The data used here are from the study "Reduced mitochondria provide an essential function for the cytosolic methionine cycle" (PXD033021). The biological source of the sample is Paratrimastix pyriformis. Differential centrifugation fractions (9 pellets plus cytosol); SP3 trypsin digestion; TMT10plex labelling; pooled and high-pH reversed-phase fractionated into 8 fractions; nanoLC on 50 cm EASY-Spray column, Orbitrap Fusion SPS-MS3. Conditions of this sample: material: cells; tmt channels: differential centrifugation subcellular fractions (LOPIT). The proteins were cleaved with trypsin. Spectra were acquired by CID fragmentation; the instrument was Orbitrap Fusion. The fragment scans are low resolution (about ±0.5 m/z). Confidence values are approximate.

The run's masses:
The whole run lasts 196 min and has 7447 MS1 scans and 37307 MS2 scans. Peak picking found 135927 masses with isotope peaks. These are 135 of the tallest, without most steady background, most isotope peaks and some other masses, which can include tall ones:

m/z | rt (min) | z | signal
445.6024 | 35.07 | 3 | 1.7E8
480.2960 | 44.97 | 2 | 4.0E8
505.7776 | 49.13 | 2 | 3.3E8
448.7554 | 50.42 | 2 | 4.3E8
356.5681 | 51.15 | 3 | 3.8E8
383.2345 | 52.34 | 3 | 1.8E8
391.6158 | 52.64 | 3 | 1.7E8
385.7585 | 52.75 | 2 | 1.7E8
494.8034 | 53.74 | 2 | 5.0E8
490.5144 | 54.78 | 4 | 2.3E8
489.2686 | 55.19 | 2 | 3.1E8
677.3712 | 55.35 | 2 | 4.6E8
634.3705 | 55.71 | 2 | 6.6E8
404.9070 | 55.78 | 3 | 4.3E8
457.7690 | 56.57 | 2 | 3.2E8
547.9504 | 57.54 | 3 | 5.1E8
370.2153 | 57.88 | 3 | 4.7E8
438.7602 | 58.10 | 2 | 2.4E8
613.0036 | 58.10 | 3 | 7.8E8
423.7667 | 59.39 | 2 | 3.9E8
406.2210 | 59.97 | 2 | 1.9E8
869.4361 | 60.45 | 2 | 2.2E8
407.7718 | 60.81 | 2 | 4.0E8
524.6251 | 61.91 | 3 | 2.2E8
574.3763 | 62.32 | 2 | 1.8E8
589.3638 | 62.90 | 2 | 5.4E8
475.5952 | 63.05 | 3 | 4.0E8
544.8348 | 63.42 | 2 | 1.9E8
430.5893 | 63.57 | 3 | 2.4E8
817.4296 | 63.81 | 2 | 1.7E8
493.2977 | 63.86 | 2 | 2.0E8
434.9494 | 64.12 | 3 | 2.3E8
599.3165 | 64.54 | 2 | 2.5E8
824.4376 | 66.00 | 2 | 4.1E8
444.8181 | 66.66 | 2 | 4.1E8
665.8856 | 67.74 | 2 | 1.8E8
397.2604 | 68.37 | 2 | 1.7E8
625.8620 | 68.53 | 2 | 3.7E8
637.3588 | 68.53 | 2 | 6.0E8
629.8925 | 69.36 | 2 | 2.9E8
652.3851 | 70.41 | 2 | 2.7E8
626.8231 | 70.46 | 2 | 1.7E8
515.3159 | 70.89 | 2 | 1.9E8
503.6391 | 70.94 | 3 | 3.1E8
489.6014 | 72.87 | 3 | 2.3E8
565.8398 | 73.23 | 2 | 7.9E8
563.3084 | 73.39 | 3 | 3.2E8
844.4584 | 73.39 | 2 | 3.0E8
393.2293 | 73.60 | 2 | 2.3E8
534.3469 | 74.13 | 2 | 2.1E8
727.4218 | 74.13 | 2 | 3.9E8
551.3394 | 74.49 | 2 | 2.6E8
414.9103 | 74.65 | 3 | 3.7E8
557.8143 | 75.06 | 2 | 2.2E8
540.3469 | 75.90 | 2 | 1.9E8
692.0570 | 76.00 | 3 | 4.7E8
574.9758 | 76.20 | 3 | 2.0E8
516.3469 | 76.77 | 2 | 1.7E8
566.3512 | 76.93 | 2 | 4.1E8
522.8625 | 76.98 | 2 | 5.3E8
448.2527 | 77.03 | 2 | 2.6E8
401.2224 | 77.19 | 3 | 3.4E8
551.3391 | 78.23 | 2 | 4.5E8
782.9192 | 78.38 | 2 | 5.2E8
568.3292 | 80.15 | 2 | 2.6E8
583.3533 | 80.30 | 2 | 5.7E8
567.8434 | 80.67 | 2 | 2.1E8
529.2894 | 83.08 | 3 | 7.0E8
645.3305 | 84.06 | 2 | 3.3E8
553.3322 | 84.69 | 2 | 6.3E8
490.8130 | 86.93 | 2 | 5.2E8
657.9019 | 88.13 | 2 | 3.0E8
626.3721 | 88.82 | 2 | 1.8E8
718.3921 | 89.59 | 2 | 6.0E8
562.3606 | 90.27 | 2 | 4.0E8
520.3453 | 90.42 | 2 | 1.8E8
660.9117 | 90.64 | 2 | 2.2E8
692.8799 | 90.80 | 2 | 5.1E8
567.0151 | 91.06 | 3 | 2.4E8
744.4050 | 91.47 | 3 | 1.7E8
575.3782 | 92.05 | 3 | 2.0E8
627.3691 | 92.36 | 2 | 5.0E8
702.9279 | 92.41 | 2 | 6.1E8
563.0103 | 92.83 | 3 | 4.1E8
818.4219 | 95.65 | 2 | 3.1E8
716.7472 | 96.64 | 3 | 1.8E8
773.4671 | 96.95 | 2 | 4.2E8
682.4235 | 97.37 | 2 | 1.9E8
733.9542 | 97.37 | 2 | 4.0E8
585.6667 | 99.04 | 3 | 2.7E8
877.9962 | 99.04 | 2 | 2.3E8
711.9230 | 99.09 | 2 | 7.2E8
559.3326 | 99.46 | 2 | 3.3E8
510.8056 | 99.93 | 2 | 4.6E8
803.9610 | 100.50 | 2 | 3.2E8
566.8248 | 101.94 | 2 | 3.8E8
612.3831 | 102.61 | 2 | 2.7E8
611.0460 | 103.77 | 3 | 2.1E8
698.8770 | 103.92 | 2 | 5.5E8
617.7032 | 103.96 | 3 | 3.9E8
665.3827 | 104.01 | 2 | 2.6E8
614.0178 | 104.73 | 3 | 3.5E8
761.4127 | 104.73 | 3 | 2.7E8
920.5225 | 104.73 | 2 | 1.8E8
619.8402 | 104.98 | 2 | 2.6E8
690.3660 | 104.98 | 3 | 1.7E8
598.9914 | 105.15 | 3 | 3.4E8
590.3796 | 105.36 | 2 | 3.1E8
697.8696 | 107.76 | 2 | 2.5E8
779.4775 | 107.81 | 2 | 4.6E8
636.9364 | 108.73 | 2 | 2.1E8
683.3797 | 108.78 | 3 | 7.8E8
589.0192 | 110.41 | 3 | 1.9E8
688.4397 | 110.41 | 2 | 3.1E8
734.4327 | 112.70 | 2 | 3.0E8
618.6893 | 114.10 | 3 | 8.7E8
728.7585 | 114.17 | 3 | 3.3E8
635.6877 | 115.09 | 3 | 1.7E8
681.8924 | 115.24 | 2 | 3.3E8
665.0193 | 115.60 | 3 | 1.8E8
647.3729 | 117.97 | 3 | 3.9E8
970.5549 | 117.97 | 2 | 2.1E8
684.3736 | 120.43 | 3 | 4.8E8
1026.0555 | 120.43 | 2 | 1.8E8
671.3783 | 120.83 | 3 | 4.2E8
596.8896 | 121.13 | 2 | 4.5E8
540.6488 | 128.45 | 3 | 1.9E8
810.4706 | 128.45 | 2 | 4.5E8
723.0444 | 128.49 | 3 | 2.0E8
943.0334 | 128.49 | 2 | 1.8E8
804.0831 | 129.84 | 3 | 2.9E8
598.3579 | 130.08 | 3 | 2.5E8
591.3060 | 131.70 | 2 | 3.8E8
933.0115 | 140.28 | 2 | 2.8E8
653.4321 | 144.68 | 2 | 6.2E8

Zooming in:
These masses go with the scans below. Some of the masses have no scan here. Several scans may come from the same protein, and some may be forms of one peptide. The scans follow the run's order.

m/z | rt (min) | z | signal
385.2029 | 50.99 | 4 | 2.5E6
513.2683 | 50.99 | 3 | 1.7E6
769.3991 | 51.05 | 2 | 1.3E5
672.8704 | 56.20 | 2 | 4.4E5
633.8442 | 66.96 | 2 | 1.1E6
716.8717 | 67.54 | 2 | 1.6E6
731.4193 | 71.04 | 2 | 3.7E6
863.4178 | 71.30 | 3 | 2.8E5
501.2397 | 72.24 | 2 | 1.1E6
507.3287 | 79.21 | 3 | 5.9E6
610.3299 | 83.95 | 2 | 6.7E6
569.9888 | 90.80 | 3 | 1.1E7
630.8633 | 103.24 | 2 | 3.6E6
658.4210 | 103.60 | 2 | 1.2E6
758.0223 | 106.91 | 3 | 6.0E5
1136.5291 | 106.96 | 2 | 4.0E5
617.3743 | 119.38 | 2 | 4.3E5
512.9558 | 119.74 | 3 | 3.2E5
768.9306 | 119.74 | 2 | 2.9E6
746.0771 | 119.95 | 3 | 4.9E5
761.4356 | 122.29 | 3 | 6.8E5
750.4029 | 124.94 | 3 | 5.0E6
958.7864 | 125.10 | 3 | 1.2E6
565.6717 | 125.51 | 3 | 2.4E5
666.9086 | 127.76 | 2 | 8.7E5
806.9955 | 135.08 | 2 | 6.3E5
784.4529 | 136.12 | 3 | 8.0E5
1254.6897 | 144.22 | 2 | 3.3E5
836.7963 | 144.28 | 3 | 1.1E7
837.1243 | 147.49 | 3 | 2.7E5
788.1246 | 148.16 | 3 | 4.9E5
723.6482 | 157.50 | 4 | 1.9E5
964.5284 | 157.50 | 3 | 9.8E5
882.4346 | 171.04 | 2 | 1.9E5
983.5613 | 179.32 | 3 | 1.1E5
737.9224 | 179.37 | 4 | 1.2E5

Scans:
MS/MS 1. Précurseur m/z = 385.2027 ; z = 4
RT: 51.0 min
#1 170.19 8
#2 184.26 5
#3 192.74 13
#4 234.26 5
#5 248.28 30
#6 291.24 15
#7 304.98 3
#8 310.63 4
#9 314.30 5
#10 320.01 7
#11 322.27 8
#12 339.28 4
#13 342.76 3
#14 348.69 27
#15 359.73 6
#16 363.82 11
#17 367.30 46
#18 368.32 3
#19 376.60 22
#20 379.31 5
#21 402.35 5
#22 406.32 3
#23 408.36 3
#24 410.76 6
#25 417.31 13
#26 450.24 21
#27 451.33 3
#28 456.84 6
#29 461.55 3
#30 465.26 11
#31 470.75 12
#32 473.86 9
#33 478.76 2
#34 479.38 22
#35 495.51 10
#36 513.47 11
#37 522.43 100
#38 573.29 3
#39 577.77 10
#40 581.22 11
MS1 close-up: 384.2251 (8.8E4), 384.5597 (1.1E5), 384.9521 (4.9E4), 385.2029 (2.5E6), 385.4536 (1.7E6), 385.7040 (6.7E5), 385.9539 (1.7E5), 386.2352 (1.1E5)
ID: [TMT6plex]-HQPLDHMQFR (confidence 0.99)
Protein: Rhamnogalacturonan II specific xylosyltransferase (PAPYR_10052, A0ABQ8UCM2)
Matched peaks:
322.27,y2
450.24,y3
581.22,y4
291.24,y4++
359.73,y5++
417.31,y6++
473.86,y7++
522.43,y8++
348.69,y8+++
367.30,b1
495.51,b2
248.28,b2++
410.76,b5++
479.38,b6++
363.82,b7+++
513.47,y8-H2O++
339.28,a1
368.32,b1 isotope
451.33,y3 isotope

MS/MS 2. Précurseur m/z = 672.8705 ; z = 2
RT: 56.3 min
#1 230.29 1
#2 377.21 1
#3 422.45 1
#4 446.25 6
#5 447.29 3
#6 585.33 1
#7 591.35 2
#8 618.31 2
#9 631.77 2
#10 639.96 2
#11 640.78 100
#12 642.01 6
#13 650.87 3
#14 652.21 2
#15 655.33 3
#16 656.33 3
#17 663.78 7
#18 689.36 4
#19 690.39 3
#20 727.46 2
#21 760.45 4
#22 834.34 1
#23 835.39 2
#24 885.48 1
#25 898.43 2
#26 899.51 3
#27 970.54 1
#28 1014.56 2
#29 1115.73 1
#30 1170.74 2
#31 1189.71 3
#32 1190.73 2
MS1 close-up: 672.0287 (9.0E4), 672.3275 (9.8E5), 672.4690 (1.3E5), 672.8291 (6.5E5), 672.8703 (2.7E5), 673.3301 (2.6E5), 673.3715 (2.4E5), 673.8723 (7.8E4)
ID: [TMT6plex]-TGTEAAPLAER (confidence 0.90)
Protein: DExH-box ATP-dependent RNA helicase DExH5 (PAPYR_2086, A0ABQ8UQR5)
Matched peaks:
656.33,y6
727.46,y7
618.31,b4
689.36,b5
760.45,b6
970.54,b8
1170.74,b10
663.78,prec-H2O++

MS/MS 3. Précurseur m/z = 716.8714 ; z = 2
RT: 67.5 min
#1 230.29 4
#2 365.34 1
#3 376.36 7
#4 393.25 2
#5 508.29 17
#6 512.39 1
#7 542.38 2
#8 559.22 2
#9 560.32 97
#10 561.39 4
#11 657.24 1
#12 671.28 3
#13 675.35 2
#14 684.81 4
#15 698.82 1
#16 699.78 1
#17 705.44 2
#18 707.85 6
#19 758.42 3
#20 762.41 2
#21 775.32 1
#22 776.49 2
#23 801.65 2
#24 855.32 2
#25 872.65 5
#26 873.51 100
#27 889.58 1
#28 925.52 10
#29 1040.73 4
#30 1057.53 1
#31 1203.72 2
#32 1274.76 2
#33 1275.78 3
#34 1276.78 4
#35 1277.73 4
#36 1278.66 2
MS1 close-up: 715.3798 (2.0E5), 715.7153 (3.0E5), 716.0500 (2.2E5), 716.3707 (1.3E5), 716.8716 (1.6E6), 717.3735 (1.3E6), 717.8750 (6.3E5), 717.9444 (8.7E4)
ID: [TMT6plex]-YDYSDPSK[TMT6plex] (confidence 0.99)
Protein: Calcyclin-binding protein (PAPYR_557, A0ABQ8UVI5)
Matched peaks:
376.36,y1
560.32,y3
925.52,y6
1040.73,y7
393.25,b1
508.29,b2
671.28,b3
758.42,b4
873.51,b5
1057.53,b7
707.85,prec-H2O++
561.39,y3 isotope

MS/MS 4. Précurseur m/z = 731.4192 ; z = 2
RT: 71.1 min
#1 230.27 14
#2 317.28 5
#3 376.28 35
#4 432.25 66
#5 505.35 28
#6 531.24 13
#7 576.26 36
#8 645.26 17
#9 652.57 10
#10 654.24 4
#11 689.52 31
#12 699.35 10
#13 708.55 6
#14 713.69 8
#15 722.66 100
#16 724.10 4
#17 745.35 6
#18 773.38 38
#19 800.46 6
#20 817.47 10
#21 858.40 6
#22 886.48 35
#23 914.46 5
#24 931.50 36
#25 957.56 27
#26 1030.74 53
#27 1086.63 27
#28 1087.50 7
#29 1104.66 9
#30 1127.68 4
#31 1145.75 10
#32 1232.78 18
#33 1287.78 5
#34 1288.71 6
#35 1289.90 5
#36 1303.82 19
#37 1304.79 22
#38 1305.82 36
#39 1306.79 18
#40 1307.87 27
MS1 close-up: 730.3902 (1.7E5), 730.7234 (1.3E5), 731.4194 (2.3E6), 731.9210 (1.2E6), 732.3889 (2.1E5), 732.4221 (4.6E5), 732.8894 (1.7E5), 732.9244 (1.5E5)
ID: [TMT6plex]-SDVNQLAEK[TMT6plex] (confidence 0.99)
Protein: Prefoldin subunit 2 (PAPYR_923, A0ABQ8UT66)
Matched peaks:
376.28,y1
505.35,y2
576.26,y3
689.52,y4
817.47,y5
931.50,y6
1030.74,y7
1145.75,y8
317.28,b1
432.25,b2
531.24,b3
645.26,b4
773.38,b5
886.48,b6
957.56,b7
1086.63,b8
800.46,y5-NH3
914.46,y6-NH3
1127.68,y8-H2O
745.35,a5
858.40,a6
722.66,prec-H2O++
1087.50,b8 isotope

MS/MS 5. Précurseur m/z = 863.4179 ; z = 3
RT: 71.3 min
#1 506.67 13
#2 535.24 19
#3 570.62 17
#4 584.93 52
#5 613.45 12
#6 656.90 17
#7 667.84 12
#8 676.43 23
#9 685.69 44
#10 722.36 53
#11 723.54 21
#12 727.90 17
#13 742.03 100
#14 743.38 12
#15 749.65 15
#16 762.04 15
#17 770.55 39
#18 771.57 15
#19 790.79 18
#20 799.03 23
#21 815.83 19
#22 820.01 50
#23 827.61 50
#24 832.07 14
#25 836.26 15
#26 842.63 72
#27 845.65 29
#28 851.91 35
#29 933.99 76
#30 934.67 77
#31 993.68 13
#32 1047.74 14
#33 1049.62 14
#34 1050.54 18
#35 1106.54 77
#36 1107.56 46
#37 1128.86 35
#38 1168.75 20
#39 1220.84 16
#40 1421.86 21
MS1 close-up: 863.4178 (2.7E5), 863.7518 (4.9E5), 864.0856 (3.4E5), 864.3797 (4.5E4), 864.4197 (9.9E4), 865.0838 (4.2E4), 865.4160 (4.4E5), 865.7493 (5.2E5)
ID: [TMT6plex]-HTPM[Oxidation]DNAGVGSGIGGGGRPEYNSI (confidence 0.99)
Protein: RRM domain-containing protein (PAPYR_10879, A0ABQ8U8U7)
Matched peaks:
722.36,y6
1049.62,y10
1106.54,y11
506.67,b7++
535.24,b8++
1168.75,b9
584.93,b9++
613.45,b10++
656.90,b11++
685.69,b12++
742.03,b13++
770.55,b14++
799.03,b15++
933.99,b18++
1128.86,b21++
820.01,b23+++
676.43,b12-H2O++
790.79,b22+++ or b15-NH3++
827.61,b16++ or b5
723.54,y6 isotope
1107.56,y11 isotope

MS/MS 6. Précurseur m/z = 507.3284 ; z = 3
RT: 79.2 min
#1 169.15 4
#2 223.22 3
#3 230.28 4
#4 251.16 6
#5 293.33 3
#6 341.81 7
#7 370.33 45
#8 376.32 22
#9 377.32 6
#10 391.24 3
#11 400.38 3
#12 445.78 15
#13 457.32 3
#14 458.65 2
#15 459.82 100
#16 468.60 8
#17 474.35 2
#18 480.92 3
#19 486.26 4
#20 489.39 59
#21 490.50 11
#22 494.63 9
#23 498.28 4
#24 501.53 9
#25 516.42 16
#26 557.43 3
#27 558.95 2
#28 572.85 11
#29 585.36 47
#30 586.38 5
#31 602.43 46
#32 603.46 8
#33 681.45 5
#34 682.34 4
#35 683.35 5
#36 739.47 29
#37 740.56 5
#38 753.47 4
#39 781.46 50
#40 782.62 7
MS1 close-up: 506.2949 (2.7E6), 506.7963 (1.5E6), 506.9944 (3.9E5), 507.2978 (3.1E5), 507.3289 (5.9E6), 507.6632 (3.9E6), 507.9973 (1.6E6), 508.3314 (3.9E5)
ID: [TMT6plex]-AVGQPVHLLK[TMT6plex] (confidence 0.99)
Protein: Rhamnogalacturonan II specific xylosyltransferase (PAPYR_10052, A0ABQ8UCM2)
Matched peaks:
376.32,y1
489.39,y2
602.43,y3
739.47,y4
370.33,y4++
468.60,y6++
400.38,b2
457.32,b3
585.36,b4
341.81,b5++
781.46,b6
391.24,b6++
459.82,b7++
516.42,b8++
572.85,b9++
501.53,prec-H2O+++
377.32,y1 isotope
490.50,y2 isotope
586.38,b4 isotope
603.46,y3 isotope
740.56,y4 isotope
782.62,b6 isotope

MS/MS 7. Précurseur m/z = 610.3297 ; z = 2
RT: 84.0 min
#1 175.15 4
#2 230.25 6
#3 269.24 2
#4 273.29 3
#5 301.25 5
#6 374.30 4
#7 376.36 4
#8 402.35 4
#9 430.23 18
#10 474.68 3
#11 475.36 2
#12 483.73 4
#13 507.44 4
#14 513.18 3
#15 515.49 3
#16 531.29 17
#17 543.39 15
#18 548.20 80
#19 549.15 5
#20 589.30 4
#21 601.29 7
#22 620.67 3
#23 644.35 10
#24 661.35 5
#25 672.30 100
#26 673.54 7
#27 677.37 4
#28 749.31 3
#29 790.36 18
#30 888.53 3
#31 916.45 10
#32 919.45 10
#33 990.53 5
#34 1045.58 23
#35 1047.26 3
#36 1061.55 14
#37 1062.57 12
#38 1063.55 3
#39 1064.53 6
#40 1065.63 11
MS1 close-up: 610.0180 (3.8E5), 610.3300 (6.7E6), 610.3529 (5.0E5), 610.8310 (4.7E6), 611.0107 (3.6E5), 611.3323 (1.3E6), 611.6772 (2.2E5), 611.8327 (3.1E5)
ID: [TMT6plex]-AELEPFER (confidence 0.99)
Protein: Sec1-like protein (PAPYR_4710, A0ABQ8UJK4)
Matched peaks:
175.15,y1
548.20,y4
677.37,y5
790.36,y6
919.45,y7
301.25,b1
430.23,b2
543.39,b3
672.30,b4
916.45,b6
1045.58,b7
531.29,y4-NH3
273.29,a1
402.35,a2
644.35,a4
888.53,a6
601.29,prec-H2O++
549.15,y4 isotope

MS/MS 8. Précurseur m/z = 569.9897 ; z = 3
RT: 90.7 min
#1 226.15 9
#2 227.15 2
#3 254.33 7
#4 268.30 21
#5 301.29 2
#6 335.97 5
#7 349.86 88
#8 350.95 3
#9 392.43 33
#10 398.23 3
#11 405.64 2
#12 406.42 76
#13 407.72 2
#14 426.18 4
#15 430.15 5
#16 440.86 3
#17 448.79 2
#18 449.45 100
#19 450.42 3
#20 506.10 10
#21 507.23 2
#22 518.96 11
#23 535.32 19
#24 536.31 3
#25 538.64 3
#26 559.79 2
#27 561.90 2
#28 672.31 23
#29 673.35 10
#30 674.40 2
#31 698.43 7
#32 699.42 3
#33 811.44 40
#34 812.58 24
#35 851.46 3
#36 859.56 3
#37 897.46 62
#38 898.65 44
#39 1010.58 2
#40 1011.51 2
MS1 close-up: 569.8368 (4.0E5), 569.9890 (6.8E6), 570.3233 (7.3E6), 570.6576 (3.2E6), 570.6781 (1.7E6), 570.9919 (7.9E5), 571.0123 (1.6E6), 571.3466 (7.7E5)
ID: [TMT6plex]-APHYIPQPTWIR (confidence 0.99)
Protein: Rhamnogalacturonan II specific xylosyltransferase (PAPYR_10052, A0ABQ8UCM2)
Matched peaks:
672.31,y5
897.46,y7
449.45,y7++
1010.58,y8
506.10,y8++
301.29,b1
398.23,b2
535.32,b3
268.30,b3++
698.43,b4
349.86,b4++
811.44,b5
406.42,b5++
518.96,b7++
536.31,b3 isotope
673.35,y5 isotope
699.42,b4 isotope
812.58,b5 isotope
898.65,y7 isotope

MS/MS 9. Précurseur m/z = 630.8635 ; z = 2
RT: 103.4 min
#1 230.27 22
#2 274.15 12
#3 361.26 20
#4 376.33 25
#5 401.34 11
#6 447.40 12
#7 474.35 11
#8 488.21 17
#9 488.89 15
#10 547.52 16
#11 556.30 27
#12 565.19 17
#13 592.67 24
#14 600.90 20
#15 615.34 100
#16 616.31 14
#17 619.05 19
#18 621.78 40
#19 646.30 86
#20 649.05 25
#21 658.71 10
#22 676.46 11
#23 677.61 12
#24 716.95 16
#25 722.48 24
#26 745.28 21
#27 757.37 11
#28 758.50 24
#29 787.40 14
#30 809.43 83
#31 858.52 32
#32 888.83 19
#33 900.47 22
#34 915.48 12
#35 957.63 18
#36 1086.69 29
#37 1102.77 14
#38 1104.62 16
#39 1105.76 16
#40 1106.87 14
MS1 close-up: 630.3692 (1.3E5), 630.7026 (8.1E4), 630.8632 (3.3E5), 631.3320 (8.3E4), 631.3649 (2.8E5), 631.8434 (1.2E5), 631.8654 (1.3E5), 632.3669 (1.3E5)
ID: [TMT6plex]-MIGDVLVER (confidence 0.95)
Protein: Prefoldin subunit 2 (PAPYR_923, A0ABQ8UT66)
Matched peaks:
615.34,y5
787.40,y7
900.47,y8
361.26,b1
474.35,b2
646.30,b4
745.28,b5
858.52,b6
957.63,b7
1086.69,b8
621.78,prec-H2O++
616.31,y5 isotope

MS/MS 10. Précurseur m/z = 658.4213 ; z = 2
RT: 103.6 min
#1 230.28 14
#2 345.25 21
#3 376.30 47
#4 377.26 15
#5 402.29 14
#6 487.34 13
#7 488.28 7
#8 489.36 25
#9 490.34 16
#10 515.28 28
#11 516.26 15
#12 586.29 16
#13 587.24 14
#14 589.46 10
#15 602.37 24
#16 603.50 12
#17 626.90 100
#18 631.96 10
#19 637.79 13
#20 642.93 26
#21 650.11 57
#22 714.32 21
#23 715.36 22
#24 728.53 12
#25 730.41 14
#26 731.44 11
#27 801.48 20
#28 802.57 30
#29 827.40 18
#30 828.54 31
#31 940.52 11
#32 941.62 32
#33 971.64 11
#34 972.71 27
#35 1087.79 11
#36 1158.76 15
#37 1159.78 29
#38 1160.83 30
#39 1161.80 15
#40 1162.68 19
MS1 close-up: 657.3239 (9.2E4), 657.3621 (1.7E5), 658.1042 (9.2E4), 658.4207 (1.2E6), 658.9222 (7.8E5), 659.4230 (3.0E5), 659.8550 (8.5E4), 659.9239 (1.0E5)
ID: [TMT6plex]-DGIAQLIK[TMT6plex] (confidence 0.99)
Protein: Prefoldin subunit 2 (PAPYR_923, A0ABQ8UT66)
Matched peaks:
376.30,y1
489.36,y2
602.37,y3
730.41,y4
801.48,y5
971.64,y7
345.25,b1
402.29,b2
515.28,b3
586.29,b4
714.32,b5
827.40,b6
940.52,b7
487.34,a3
377.26,y1 isotope
603.50,y3 isotope

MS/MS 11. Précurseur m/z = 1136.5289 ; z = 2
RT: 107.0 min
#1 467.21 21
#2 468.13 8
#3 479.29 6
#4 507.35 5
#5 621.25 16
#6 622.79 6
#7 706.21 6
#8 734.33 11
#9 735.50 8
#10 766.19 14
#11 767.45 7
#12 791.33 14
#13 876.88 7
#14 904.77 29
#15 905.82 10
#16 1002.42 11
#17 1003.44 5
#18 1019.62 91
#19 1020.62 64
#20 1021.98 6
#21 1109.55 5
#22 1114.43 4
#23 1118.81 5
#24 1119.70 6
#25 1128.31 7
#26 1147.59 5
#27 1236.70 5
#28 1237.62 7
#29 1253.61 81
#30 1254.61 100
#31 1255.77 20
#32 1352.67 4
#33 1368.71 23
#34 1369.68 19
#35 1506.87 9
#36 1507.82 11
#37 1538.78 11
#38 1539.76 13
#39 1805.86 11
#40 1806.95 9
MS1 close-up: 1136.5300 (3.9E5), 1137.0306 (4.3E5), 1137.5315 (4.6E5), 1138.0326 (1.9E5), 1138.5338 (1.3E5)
ID: [TMT6plex]-NYNIGLN[Deamidated]GANMNPSDYER (confidence 0.99)
Protein: alpha-1,3-mannosyl-glycoprotein 2-beta-N-acetylglucosaminyltransferase (PAPYR_8739, A0ABQ8UE42)
Matched peaks:
467.21,y3
766.19,y6
1253.61,y11
1368.71,y12
1538.78,y14
507.35,b2
621.25,b3
734.33,b4
791.33,b5
904.77,b6
1019.62,b7
1147.59,b9
1506.87,b12
1805.86,b15
1236.70,y11-NH3
1002.42,b7-NH3
479.29,a2
1119.70,a9
468.13,y3 isotope
905.82,b6 isotope
1003.44,b7-NH3 isotope
1020.62,b7 isotope
1369.68,y12 isotope
1806.95,b15 isotope

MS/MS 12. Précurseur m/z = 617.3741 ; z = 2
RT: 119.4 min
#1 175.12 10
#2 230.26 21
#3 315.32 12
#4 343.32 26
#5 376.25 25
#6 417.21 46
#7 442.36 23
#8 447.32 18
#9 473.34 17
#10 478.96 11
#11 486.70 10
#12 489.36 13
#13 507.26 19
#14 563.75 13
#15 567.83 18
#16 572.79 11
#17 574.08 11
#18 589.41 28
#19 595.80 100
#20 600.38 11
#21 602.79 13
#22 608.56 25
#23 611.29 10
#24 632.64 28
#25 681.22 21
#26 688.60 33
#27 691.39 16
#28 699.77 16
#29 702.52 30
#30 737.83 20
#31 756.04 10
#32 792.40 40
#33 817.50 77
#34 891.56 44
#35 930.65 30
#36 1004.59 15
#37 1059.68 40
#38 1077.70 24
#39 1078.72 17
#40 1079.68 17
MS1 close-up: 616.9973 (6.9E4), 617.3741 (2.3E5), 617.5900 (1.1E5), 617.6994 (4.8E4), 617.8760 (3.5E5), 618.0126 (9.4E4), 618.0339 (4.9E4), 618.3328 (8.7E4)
ID: [TMT6plex]-LVFVELER (confidence 0.99)
Protein: Uncharacterized protein (PAPYR_6300, A0ABQ8UFI9)
Matched peaks:
175.12,y1
417.21,y3
792.40,y6
891.56,y7
343.32,b1
442.36,b2
589.41,b3
688.60,b4
817.50,b5
930.65,b6
1059.68,b7
315.32,a1
608.56,prec-H2O++

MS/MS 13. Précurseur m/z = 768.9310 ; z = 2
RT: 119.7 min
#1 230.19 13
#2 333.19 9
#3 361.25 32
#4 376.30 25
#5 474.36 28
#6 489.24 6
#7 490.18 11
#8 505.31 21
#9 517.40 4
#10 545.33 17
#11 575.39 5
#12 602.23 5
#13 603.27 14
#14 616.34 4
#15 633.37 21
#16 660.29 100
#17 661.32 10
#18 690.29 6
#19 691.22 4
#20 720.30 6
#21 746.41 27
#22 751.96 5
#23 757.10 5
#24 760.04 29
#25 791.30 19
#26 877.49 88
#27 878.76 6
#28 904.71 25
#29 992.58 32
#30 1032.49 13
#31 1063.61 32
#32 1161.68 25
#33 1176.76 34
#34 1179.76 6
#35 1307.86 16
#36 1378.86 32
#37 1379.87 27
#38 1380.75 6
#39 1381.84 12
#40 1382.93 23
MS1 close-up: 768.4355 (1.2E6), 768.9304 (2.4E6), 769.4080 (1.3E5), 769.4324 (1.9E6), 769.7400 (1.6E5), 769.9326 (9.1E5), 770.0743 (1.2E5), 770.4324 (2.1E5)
ID: [TMT6plex]-MLADMLQEK[TMT6plex] (confidence 0.99)
Protein: Sec1-like protein (PAPYR_4710, A0ABQ8UJK4)
Matched peaks:
376.30,y1
505.31,y2
633.37,y3
746.41,y4
877.49,y5
992.58,y6
1063.61,y7
1176.76,y8
361.25,b1
474.36,b2
545.33,b3
660.29,b4
791.30,b5
1032.49,b7
1161.68,b8
616.34,y3-NH3
333.19,a1
517.40,a3
760.04,prec-H2O++
661.32,b4 isotope

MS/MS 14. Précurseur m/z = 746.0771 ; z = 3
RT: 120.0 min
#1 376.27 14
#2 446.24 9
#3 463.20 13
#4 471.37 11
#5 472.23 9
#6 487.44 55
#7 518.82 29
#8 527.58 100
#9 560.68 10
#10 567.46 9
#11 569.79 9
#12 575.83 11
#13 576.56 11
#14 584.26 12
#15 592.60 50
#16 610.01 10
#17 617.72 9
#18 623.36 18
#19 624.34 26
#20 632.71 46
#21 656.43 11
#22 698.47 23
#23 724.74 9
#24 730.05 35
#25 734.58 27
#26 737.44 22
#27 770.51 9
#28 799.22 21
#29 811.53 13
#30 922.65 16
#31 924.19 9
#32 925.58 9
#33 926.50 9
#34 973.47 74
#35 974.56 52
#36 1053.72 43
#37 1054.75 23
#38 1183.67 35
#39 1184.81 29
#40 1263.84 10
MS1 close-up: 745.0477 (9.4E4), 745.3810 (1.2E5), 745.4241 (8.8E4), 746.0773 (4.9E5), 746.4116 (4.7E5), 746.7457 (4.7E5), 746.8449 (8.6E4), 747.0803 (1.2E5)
ID: [TMT6plex]-QILNLNQPIPDQDELTR (confidence 0.90)
Protein: Sec1-like protein (PAPYR_4710, A0ABQ8UJK4)
Matched peaks:
973.47,y8
487.44,y8++
1183.67,y10
592.60,y10++
656.43,y11++
471.37,b2
698.47,b4
811.53,b5
925.58,b6
1053.72,b7
527.58,b7++
575.83,b8++
1263.84,b9
632.71,b9++
623.36,b9-H2O++
974.56,y8 isotope
1054.75,b7 isotope
1184.81,y10 isotope

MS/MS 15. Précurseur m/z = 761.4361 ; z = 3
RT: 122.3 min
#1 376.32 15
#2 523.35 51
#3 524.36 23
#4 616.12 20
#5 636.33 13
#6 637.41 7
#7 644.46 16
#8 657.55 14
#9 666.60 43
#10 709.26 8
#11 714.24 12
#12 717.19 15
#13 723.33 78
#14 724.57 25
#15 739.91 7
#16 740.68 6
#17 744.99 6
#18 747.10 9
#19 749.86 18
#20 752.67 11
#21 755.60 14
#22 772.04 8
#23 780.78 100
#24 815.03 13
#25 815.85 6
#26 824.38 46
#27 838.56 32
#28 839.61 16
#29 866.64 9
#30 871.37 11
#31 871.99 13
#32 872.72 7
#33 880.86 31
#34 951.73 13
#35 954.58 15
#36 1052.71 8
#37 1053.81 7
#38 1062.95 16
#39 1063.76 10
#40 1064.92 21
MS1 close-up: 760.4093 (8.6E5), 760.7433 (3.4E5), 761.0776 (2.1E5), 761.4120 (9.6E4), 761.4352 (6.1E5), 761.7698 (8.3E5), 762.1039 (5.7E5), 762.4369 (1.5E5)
ID: [TMT6plex]-NRPQYLTQTLDSLFK[TMT6plex] (confidence 0.99)
Protein: alpha-1,3-mannosyl-glycoprotein 2-beta-N-acetylglucosaminyltransferase (PAPYR_8739, A0ABQ8UE42)
Matched peaks:
376.32,y1
523.35,y2
636.33,y3
838.56,y5
951.73,y6
1052.71,y7
616.12,b8++
666.60,b9++
780.78,b11++
824.38,b12++
880.86,b13++
657.55,b9-H2O++
815.03,b12-H2O++
723.33,y4 or b10++
755.60,prec-H2O+++
524.36,y2 isotope
637.41,y3 isotope
839.61,y5 isotope
1053.81,y7 isotope

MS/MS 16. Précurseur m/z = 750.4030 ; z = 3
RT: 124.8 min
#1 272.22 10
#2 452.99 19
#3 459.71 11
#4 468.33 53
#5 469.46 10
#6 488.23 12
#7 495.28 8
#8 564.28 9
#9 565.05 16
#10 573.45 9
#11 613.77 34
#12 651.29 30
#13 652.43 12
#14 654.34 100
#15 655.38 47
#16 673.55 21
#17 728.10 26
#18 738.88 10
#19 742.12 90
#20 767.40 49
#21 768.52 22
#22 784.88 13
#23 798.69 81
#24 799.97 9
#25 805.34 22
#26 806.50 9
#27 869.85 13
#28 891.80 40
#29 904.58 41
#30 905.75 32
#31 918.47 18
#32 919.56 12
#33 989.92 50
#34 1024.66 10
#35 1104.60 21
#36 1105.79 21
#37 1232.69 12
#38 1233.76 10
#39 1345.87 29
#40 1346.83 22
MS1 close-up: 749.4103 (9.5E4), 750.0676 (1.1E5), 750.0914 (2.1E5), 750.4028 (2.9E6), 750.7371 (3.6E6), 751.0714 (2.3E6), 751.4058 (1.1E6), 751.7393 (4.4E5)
ID: [TMT6plex]-EEYPGLADQLHIWPVPR (confidence 0.99)
Protein: alpha-1,3-mannosyl-glycoprotein 2-beta-N-acetylglucosaminyltransferase (PAPYR_8739, A0ABQ8UE42)
Matched peaks:
272.22,y2
468.33,y4
654.34,y5
767.40,y6
904.58,y7
452.99,y7++
573.45,y9++
799.97,y14++
488.23,b2
651.29,b3
805.34,b5
918.47,b6
459.71,b6++
1104.60,b8
1232.69,b9
673.55,b10++
742.12,b11++
798.69,b12++
891.80,b13++
989.92,b15++
469.46,y4 isotope
652.43,b3 isotope
655.38,y5 isotope
768.52,y6 isotope
806.50,b5 isotope
919.56,b6 isotope
1233.76,b9 isotope

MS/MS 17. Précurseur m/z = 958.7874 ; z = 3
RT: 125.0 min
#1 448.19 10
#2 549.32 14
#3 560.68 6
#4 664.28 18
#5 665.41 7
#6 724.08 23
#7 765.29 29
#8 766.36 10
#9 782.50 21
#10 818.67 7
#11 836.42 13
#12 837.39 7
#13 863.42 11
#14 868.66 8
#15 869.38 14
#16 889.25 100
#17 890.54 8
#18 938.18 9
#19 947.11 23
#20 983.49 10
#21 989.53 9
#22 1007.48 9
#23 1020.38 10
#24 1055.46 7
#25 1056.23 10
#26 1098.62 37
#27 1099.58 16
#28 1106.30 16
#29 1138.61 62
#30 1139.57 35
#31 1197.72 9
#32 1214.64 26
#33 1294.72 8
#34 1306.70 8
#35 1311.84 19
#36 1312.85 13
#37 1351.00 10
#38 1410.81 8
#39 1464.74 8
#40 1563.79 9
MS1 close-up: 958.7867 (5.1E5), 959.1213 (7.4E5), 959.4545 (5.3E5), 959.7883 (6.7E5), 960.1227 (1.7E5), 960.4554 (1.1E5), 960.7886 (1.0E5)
ID: [TMT6plex]-VGGPC[Carbamidomethyl]YGSMPASAVNVDFATDTC[Carbamidomethyl]IR (confidence 0.99)
Protein: DExH-box ATP-dependent RNA helicase DExH5 (PAPYR_2086, A0ABQ8UQR5)
Matched peaks:
448.19,y3
549.32,y4
664.28,y5
765.29,y6
836.42,y7
983.49,y8
1098.62,y9
1197.72,y10
1311.84,y11
1410.81,y12
869.38,y16++
863.42,b6
1007.48,b8
1138.61,b9
1306.70,b11
1464.74,b13
1563.79,b14
782.50,b14++
889.25,b16++
1020.38,b18++
1055.46,b19++
1106.30,b20++
1351.00,b24++
989.53,b8-H2O
724.08,b13-H2O++
665.41,y5 isotope
766.36,y6 isotope
837.39,y7 isotope
1099.58,y9 isotope
1139.57,b9 isotope
1312.85,y11 isotope

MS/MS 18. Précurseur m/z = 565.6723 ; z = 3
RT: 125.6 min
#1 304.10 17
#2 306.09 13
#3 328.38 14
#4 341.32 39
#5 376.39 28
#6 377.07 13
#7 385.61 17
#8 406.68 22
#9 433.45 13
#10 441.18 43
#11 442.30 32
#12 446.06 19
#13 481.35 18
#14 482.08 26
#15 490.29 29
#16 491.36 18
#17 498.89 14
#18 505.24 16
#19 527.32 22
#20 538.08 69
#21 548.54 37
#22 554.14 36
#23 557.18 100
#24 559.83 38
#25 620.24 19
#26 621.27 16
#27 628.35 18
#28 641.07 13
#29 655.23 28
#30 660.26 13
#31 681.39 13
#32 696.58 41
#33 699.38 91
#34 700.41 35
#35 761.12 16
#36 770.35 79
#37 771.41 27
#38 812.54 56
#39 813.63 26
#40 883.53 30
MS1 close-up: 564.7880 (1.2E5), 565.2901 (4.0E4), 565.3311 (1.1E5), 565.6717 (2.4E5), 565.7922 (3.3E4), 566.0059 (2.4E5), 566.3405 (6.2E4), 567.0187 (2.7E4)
ID: [TMT6plex]-LIATALLDTIHER (confidence 0.99)
Protein: Sec1-like protein (PAPYR_4710, A0ABQ8UJK4)
Matched peaks:
304.10,y2
441.18,y3
554.14,y4
655.23,y5
770.35,y6
385.61,y6++
883.53,y7
498.89,y8++
620.24,y11++
527.32,b3
628.35,b4
699.38,b5
812.54,b6
406.68,b6++
696.58,b11++
761.12,b12++
681.39,b5-H2O
559.83,prec-H2O+++
700.41,b5 isotope
771.41,y6 isotope
813.63,b6 isotope

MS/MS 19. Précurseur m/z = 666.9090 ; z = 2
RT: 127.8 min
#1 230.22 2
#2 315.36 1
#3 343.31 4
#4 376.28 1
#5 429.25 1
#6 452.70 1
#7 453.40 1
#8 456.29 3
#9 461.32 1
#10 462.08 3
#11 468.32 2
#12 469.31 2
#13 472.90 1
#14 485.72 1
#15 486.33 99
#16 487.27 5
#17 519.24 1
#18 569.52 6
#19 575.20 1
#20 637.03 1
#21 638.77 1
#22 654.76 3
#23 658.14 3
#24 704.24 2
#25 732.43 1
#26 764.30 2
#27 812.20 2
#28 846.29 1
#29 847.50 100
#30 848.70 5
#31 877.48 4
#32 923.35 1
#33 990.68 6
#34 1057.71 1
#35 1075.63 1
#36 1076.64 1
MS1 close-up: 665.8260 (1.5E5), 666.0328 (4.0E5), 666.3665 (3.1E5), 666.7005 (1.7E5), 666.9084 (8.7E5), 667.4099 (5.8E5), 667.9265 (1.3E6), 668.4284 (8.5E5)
ID: [TMT6plex]-ILIYDPLTR (confidence 0.99)
Protein: Sec1-like protein (PAPYR_4710, A0ABQ8UJK4)
Matched peaks:
486.33,y4
877.48,y7
990.68,y8
343.31,b1
456.29,b2
569.52,b3
847.50,b5
469.31,y4-NH3
658.14,prec-H2O++
487.27,y4 isotope

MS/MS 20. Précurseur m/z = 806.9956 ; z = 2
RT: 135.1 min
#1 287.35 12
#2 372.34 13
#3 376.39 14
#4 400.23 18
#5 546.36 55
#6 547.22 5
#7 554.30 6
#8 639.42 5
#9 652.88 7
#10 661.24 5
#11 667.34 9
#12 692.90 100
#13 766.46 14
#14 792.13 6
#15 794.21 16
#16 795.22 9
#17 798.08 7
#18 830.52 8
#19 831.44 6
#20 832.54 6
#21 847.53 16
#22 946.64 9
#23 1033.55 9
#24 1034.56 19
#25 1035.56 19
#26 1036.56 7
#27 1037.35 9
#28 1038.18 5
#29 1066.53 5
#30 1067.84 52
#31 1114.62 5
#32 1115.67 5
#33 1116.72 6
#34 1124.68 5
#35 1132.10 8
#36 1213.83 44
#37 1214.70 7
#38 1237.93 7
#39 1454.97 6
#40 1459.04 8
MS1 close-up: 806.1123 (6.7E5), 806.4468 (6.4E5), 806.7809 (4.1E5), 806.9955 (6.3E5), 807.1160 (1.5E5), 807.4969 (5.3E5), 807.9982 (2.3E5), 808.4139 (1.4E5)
ID: [TMT6plex]-GLPGLVWDGIK[TMT6plex] (confidence 0.99)
Protein: DExH-box ATP-dependent RNA helicase DExH5 (PAPYR_2086, A0ABQ8UQR5)
Matched peaks:
376.39,y1
546.36,y3
661.24,y4
847.53,y5
946.64,y6
1116.72,y8
1213.83,y9
287.35,b1
400.23,b2
554.30,b4
667.34,b5
766.46,b6
1067.84,b8
1124.68,b9
1237.93,b10
830.52,y5-NH3
372.34,a2
639.42,a5
798.08,prec-H2O++
547.22,y3 isotope
1214.70,y9 isotope

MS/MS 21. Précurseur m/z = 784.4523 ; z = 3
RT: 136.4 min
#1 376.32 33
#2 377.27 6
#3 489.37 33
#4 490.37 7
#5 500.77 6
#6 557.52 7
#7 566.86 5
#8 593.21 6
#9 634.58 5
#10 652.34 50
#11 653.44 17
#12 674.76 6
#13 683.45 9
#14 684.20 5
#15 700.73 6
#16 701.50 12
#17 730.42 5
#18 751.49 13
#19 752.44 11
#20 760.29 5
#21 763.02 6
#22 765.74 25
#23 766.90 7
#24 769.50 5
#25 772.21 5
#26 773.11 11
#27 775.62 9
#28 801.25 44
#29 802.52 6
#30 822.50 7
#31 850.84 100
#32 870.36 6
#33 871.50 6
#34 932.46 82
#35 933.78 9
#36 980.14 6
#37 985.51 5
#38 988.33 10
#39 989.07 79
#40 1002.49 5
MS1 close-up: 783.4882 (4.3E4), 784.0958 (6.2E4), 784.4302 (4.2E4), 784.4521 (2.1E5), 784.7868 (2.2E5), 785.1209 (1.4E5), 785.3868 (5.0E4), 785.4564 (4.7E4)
ID: [TMT6plex]-IHPYLFLATDEAVYLK[TMT6plex] (confidence 0.99)
Protein: Rhamnogalacturonan II specific xylosyltransferase (PAPYR_10052, A0ABQ8UCM2)
Matched peaks:
376.32,y1
489.37,y2
652.34,y3
751.49,y4
822.50,y5
500.77,b6++
557.52,b7++
765.74,b11++
801.25,b12++
850.84,b13++
932.46,b14++
988.33,b15++
377.27,y1 isotope
490.37,y2 isotope
653.44,y3 isotope

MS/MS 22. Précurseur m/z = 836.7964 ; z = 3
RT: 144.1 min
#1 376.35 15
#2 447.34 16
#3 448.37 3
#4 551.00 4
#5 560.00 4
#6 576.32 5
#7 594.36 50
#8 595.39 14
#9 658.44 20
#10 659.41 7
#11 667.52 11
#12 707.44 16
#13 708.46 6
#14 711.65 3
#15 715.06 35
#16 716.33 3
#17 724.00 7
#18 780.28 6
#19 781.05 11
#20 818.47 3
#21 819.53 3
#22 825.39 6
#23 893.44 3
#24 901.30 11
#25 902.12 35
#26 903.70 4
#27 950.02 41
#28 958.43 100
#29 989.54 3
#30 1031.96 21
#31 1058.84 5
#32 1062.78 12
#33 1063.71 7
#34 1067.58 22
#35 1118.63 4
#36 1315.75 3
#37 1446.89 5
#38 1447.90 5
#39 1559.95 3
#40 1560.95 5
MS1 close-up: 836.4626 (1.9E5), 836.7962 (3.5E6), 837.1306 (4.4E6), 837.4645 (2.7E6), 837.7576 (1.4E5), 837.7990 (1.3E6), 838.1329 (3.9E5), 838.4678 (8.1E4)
ID: [TMT6plex]-GVSSVGDASEQSIINQIFAK[TMT6plex] (confidence 0.99)
Protein: Rhamnogalacturonan II specific xylosyltransferase (PAPYR_10052, A0ABQ8UCM2)
Matched peaks:
376.35,y1
447.34,y2
594.36,y3
707.44,y4
1062.78,y7
716.33,b6
989.54,b9
1118.63,b10
560.00,b10++
667.52,b12++
1446.89,b13
724.00,b13++
1559.95,b14
780.28,b14++
901.30,b16++
958.43,b17++
1031.96,b18++
576.32,y3-H2O
818.47,y5-NH3
551.00,b10-H2O++
1315.75,b12-H2O
658.44,b12-H2O++
715.06,b13-H2O++
448.37,y2 isotope
595.39,y3 isotope
708.46,y4 isotope
1063.71,y7 isotope
1447.90,b13 isotope

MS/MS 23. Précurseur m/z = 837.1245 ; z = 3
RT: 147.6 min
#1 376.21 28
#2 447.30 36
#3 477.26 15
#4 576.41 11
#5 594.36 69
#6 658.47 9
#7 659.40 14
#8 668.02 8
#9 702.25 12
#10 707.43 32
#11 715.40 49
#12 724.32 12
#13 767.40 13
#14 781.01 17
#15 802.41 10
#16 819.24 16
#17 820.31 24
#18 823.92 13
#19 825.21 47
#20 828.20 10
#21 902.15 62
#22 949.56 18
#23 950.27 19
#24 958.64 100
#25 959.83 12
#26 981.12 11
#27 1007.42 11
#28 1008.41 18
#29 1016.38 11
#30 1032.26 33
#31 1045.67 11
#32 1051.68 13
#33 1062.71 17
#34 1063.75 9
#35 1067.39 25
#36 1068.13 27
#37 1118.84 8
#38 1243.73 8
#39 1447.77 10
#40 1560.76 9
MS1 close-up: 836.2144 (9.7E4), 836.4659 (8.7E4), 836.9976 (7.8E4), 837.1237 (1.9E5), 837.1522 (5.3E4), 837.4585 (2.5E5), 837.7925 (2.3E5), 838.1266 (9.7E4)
Compared with scan 22, the neutral mass is about 0.98 Da heavier. Recurring here: that scan's b12++, b13++, b17++, b18++, y1, y2, y3 and y4.
ID: [TMT6plex]-GVSSVGDASEQ[Deamidated]SIINQIFAK[TMT6plex] (confidence 0.75)
Protein: Rhamnogalacturonan II specific xylosyltransferase (PAPYR_10052, A0ABQ8UCM2), if the peptide is right
Matched peaks:
376.21,y1
447.30,y2
594.36,y3
707.43,y4
949.56,y6
659.40,b5
668.02,b12++
1447.77,b13
724.32,b13++
1560.76,b14
781.01,b14++
902.15,b16++
958.64,b17++
1032.26,b18++
1067.39,b19++
576.41,y3-H2O
1045.67,y7-NH3
715.40,b13-H2O++
1062.71,y7 or y18++

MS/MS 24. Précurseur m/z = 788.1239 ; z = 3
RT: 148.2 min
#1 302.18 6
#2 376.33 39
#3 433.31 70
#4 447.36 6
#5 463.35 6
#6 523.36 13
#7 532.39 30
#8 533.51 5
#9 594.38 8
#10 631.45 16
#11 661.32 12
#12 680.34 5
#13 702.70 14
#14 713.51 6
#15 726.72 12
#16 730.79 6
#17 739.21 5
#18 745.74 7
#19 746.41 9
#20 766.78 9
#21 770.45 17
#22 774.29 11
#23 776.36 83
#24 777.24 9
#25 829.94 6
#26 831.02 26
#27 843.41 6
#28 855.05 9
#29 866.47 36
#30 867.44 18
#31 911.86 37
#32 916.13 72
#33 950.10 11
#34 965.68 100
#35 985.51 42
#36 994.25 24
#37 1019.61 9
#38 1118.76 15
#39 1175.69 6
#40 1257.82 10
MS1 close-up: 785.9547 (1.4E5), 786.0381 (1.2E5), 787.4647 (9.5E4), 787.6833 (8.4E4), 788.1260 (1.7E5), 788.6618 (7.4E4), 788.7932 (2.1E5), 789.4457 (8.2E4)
ID: [TMT6plex]-GFASQDAIVGPFAGIAVVGK[TMT6plex] (confidence 0.90)
Protein: Cytidylyltransferase domain protein (PAPYR_1128, A0ABQ8UXI2)
Matched peaks:
376.33,y1
433.31,y2
532.39,y3
631.45,y4
702.70,y5
594.38,y10++
1019.61,b8
1118.76,b9
1175.69,b10
774.29,b14++
831.02,b15++
866.47,b16++
916.13,b17++
994.25,b19++
533.51,y3 isotope

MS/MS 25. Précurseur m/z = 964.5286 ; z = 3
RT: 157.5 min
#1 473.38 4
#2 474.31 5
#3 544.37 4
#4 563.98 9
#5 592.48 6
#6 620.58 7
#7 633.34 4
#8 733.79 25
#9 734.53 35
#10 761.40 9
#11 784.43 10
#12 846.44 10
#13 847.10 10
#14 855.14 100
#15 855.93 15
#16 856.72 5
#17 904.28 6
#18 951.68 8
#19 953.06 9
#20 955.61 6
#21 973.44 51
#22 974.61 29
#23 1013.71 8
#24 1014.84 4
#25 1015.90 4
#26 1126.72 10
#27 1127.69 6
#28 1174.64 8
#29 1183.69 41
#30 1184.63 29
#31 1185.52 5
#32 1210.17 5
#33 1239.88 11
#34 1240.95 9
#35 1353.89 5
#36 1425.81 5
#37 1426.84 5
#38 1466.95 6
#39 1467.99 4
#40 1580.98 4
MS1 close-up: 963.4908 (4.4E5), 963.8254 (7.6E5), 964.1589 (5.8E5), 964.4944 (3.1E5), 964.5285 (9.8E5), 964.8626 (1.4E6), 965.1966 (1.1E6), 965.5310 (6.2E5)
Compared with scan 14, this peptide measures about 655.35 Da heavier. Shared peaks include scan 14's y8, y10 and y10++. Moved by the same mass, divided by the ion's charge: that scan's b2 to 1126.72 (b8 here), b4 to 1353.89 (b10 here), b5 to 1466.95 (b11 here), b6 to 1580.98 (b12 here), b7++ to 855.14 (b13++ here).
ID: [TMT6plex]-QIEAITQILNLNQPIPDQDELTR (confidence 0.99)
Protein: Sec1-like protein (PAPYR_4710, A0ABQ8UJK4)
Matched peaks:
633.34,y5
761.40,y6
973.44,y8
1183.69,y10
592.48,y10++
1425.81,y12
784.43,b5
1013.71,b7
1126.72,b8
563.98,b8++
1239.88,b9
620.58,b9++
1353.89,b10
1466.95,b11
733.79,b11++
1580.98,b12
855.14,b13++
955.61,y8-H2O
974.61,y8 isotope
1014.84,b7 isotope
1127.69,b8 isotope
1184.63,y10 isotope
1240.95,b9 isotope
1426.84,y12 isotope
1467.99,b11 isotope

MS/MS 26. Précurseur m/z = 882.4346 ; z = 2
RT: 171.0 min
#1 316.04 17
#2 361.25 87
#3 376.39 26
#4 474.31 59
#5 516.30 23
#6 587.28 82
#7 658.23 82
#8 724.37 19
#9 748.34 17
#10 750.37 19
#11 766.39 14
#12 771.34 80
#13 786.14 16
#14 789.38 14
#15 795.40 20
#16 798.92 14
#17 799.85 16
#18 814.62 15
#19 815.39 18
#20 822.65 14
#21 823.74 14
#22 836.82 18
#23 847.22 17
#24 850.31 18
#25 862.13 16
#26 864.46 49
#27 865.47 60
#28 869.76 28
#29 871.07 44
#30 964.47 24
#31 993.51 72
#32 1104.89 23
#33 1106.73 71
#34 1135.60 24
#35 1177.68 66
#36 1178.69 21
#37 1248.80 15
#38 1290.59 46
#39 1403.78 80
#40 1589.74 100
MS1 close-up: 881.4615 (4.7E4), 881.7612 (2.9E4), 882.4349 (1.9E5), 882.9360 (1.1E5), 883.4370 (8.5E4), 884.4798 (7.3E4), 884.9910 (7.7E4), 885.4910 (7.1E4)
ID: [Acetyl]-SADAEAAIQDYLLWR (confidence 0.99)
Protein: WD repeat-containing protein 91 (PAPYR_1057, A0ABQ8UXC7)
Matched peaks:
361.25,y2
474.31,y3
750.37,y5
865.47,y6
993.51,y7
1106.73,y8
1177.68,y9
1248.80,y10
316.04,b3
516.30,b5
587.28,b6
658.23,b7
771.34,b8
1290.59,b12
1403.78,b13
1589.74,b14
1178.69,y9 isotope

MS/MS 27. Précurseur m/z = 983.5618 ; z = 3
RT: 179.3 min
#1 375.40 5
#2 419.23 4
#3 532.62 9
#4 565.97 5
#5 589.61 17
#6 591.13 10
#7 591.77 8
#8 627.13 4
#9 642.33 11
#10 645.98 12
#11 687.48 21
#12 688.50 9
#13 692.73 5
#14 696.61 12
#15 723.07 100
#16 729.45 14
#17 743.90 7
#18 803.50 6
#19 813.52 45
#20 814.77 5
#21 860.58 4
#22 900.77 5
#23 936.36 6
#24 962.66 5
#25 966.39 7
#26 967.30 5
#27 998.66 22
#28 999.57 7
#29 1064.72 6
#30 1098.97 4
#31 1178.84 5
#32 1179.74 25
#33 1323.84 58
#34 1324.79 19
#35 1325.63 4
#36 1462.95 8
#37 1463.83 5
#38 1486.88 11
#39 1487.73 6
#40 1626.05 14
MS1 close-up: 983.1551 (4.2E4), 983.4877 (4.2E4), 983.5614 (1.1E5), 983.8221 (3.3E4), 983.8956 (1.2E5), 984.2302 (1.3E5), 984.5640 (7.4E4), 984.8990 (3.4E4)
ID: [TMT6plex]-AGVVAPLVQLLTAYPDLPTASPAVAER (confidence 0.90)
Protein: a variant or close relative of Vacuolar protein 8 (PAPYR_12634, A0ABQ8U601)
Matched peaks:
375.40,y3
642.33,y6
729.45,y7
998.66,y10
1323.84,y13
1486.88,y14
743.90,y14++
1064.72,b9
589.61,b10++
645.98,b11++
1462.95,b13
1626.05,b14
813.52,b14++
723.07,b13-H2O++
696.61,a6 or b12++
999.57,y10 isotope
1463.83,b13 isotope
1487.73,y14 isotope

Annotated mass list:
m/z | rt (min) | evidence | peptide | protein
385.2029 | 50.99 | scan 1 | [TMT6plex]-HQPLDHMQFR | Rhamnogalacturonan II specific xylosyltransferase (A0ABQ8UCM2)
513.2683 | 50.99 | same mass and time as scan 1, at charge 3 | [TMT6plex]-HQPLDHMQFR | Rhamnogalacturonan II specific xylosyltransferase (A0ABQ8UCM2)
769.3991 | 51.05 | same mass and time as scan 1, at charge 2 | [TMT6plex]-HQPLDHMQFR | Rhamnogalacturonan II specific xylosyltransferase (A0ABQ8UCM2)
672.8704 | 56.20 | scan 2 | [TMT6plex]-TGTEAAPLAER | DExH-box ATP-dependent RNA helicase DExH5 (A0ABQ8UQR5)
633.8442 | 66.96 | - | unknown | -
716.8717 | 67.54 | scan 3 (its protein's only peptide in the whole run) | [TMT6plex]-YDYSDPSK[TMT6plex] | Calcyclin-binding protein (A0ABQ8UVI5) (rests on one peptide)
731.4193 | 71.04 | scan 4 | [TMT6plex]-SDVNQLAEK[TMT6plex] | Prefoldin subunit 2 (A0ABQ8UT66)
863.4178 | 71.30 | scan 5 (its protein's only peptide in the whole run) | [TMT6plex]-HTPM[Oxidation]DNAGVGSGIGGGGRPEYNSI | RRM domain-containing protein (A0ABQ8U8U7) (rests on one peptide)
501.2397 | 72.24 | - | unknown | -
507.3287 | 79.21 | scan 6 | [TMT6plex]-AVGQPVHLLK[TMT6plex] | Rhamnogalacturonan II specific xylosyltransferase (A0ABQ8UCM2)
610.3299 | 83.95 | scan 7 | [TMT6plex]-AELEPFER | Sec1-like protein (A0ABQ8UJK4)
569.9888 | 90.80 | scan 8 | [TMT6plex]-APHYIPQPTWIR | Rhamnogalacturonan II specific xylosyltransferase (A0ABQ8UCM2)
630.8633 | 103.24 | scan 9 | [TMT6plex]-MIGDVLVER | Prefoldin subunit 2 (A0ABQ8UT66)
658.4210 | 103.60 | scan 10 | [TMT6plex]-DGIAQLIK[TMT6plex] | Prefoldin subunit 2 (A0ABQ8UT66)
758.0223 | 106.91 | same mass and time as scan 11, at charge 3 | [TMT6plex]-NYNIGLN[Deamidated]GANMNPSDYER | alpha-1,3-mannosyl-glycoprotein 2-beta-N-acetylglucosaminyltransferase (A0ABQ8UE42)
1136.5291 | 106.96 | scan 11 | [TMT6plex]-NYNIGLN[Deamidated]GANMNPSDYER | alpha-1,3-mannosyl-glycoprotein 2-beta-N-acetylglucosaminyltransferase (A0ABQ8UE42)
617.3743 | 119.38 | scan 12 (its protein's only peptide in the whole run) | [TMT6plex]-LVFVELER | Uncharacterized protein (A0ABQ8UFI9) (rests on one peptide)
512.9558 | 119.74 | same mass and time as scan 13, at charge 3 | [TMT6plex]-MLADMLQEK[TMT6plex] | Sec1-like protein (A0ABQ8UJK4)
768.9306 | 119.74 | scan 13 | [TMT6plex]-MLADMLQEK[TMT6plex] | Sec1-like protein (A0ABQ8UJK4)
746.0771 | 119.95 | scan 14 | [TMT6plex]-QILNLNQPIPDQDELTR | Sec1-like protein (A0ABQ8UJK4)
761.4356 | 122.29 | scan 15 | [TMT6plex]-NRPQYLTQTLDSLFK[TMT6plex] | alpha-1,3-mannosyl-glycoprotein 2-beta-N-acetylglucosaminyltransferase (A0ABQ8UE42)
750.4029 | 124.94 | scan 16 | [TMT6plex]-EEYPGLADQLHIWPVPR | alpha-1,3-mannosyl-glycoprotein 2-beta-N-acetylglucosaminyltransferase (A0ABQ8UE42)
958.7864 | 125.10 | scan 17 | [TMT6plex]-VGGPC[Carbamidomethyl]YGSMPASAVNVDFATDTC[Carbamidomethyl]IR | DExH-box ATP-dependent RNA helicase DExH5 (A0ABQ8UQR5)
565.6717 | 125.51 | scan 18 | [TMT6plex]-LIATALLDTIHER | Sec1-like protein (A0ABQ8UJK4)
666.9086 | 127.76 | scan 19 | [TMT6plex]-ILIYDPLTR | Sec1-like protein (A0ABQ8UJK4)
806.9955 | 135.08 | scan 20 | [TMT6plex]-GLPGLVWDGIK[TMT6plex] | DExH-box ATP-dependent RNA helicase DExH5 (A0ABQ8UQR5)
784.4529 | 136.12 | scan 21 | [TMT6plex]-IHPYLFLATDEAVYLK[TMT6plex] | Rhamnogalacturonan II specific xylosyltransferase (A0ABQ8UCM2)
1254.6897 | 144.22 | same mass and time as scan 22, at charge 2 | [TMT6plex]-GVSSVGDASEQSIINQIFAK[TMT6plex] | Rhamnogalacturonan II specific xylosyltransferase (A0ABQ8UCM2)
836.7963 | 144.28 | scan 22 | [TMT6plex]-GVSSVGDASEQSIINQIFAK[TMT6plex] | Rhamnogalacturonan II specific xylosyltransferase (A0ABQ8UCM2)
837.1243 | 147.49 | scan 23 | [TMT6plex]-GVSSVGDASEQ[Deamidated]SIINQIFAK[TMT6plex] (uncertain) | Rhamnogalacturonan II specific xylosyltransferase (A0ABQ8UCM2), if the peptide is right
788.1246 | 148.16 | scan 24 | [TMT6plex]-GFASQDAIVGPFAGIAVVGK[TMT6plex] | Cytidylyltransferase domain protein (A0ABQ8UXI2)
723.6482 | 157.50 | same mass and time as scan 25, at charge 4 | [TMT6plex]-QIEAITQILNLNQPIPDQDELTR | Sec1-like protein (A0ABQ8UJK4)
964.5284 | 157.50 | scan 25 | [TMT6plex]-QIEAITQILNLNQPIPDQDELTR | Sec1-like protein (A0ABQ8UJK4)
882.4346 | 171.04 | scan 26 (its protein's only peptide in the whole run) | [Acetyl]-SADAEAAIQDYLLWR | WD repeat-containing protein 91 (A0ABQ8UXC7) (rests on one peptide)
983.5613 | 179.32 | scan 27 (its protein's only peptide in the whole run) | [TMT6plex]-AGVVAPLVQLLTAYPDLPTASPAVAER | a variant or close relative of Vacuolar protein 8 (A0ABQ8U601) (rests on one peptide)
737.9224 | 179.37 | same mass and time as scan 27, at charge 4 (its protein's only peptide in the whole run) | [TMT6plex]-AGVVAPLVQLLTAYPDLPTASPAVAER | a variant or close relative of Vacuolar protein 8 (A0ABQ8U601) (rests on one peptide)

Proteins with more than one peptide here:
- Scans 1, 6, 8, 21 and 22: 5 peptides of Rhamnogalacturonan II specific xylosyltransferase (PAPYR_10052, A0ABQ8UCM2). These scans cover residues 630-641, 699-714, 717-726, 838-857 and 865-874 of its 929 residues. Scan 23 may belong here too.
- Scans 2, 17 and 20: 3 peptides of DExH-box ATP-dependent RNA helicase DExH5 (PAPYR_2086, A0ABQ8UQR5). These scans cover residues 1567-1577, 2002-2026 and 2164-2174 of its 2582 residues.
- Scans 4, 9 and 10: 3 peptides of Prefoldin subunit 2 (PAPYR_923, A0ABQ8UT66). These scans cover residues 15-23, 53-61 and 75-82 of its 126 residues.
- Scans 7, 13, 14, 18, 19 and 25: 6 peptides of Sec1-like protein (PAPYR_4710, A0ABQ8UJK4). These scans cover residues 484-506, 513-521, 684-692, 921-933 and 1048-1055 of its 1206 residues.
- Scans 11, 15 and 16: 3 peptides of alpha-1,3-mannosyl-glycoprotein 2-beta-N-acetylglucosaminyltransferase (PAPYR_8739, A0ABQ8UE42). These scans cover residues 139-153, 327-344 and 435-451 of its 588 residues.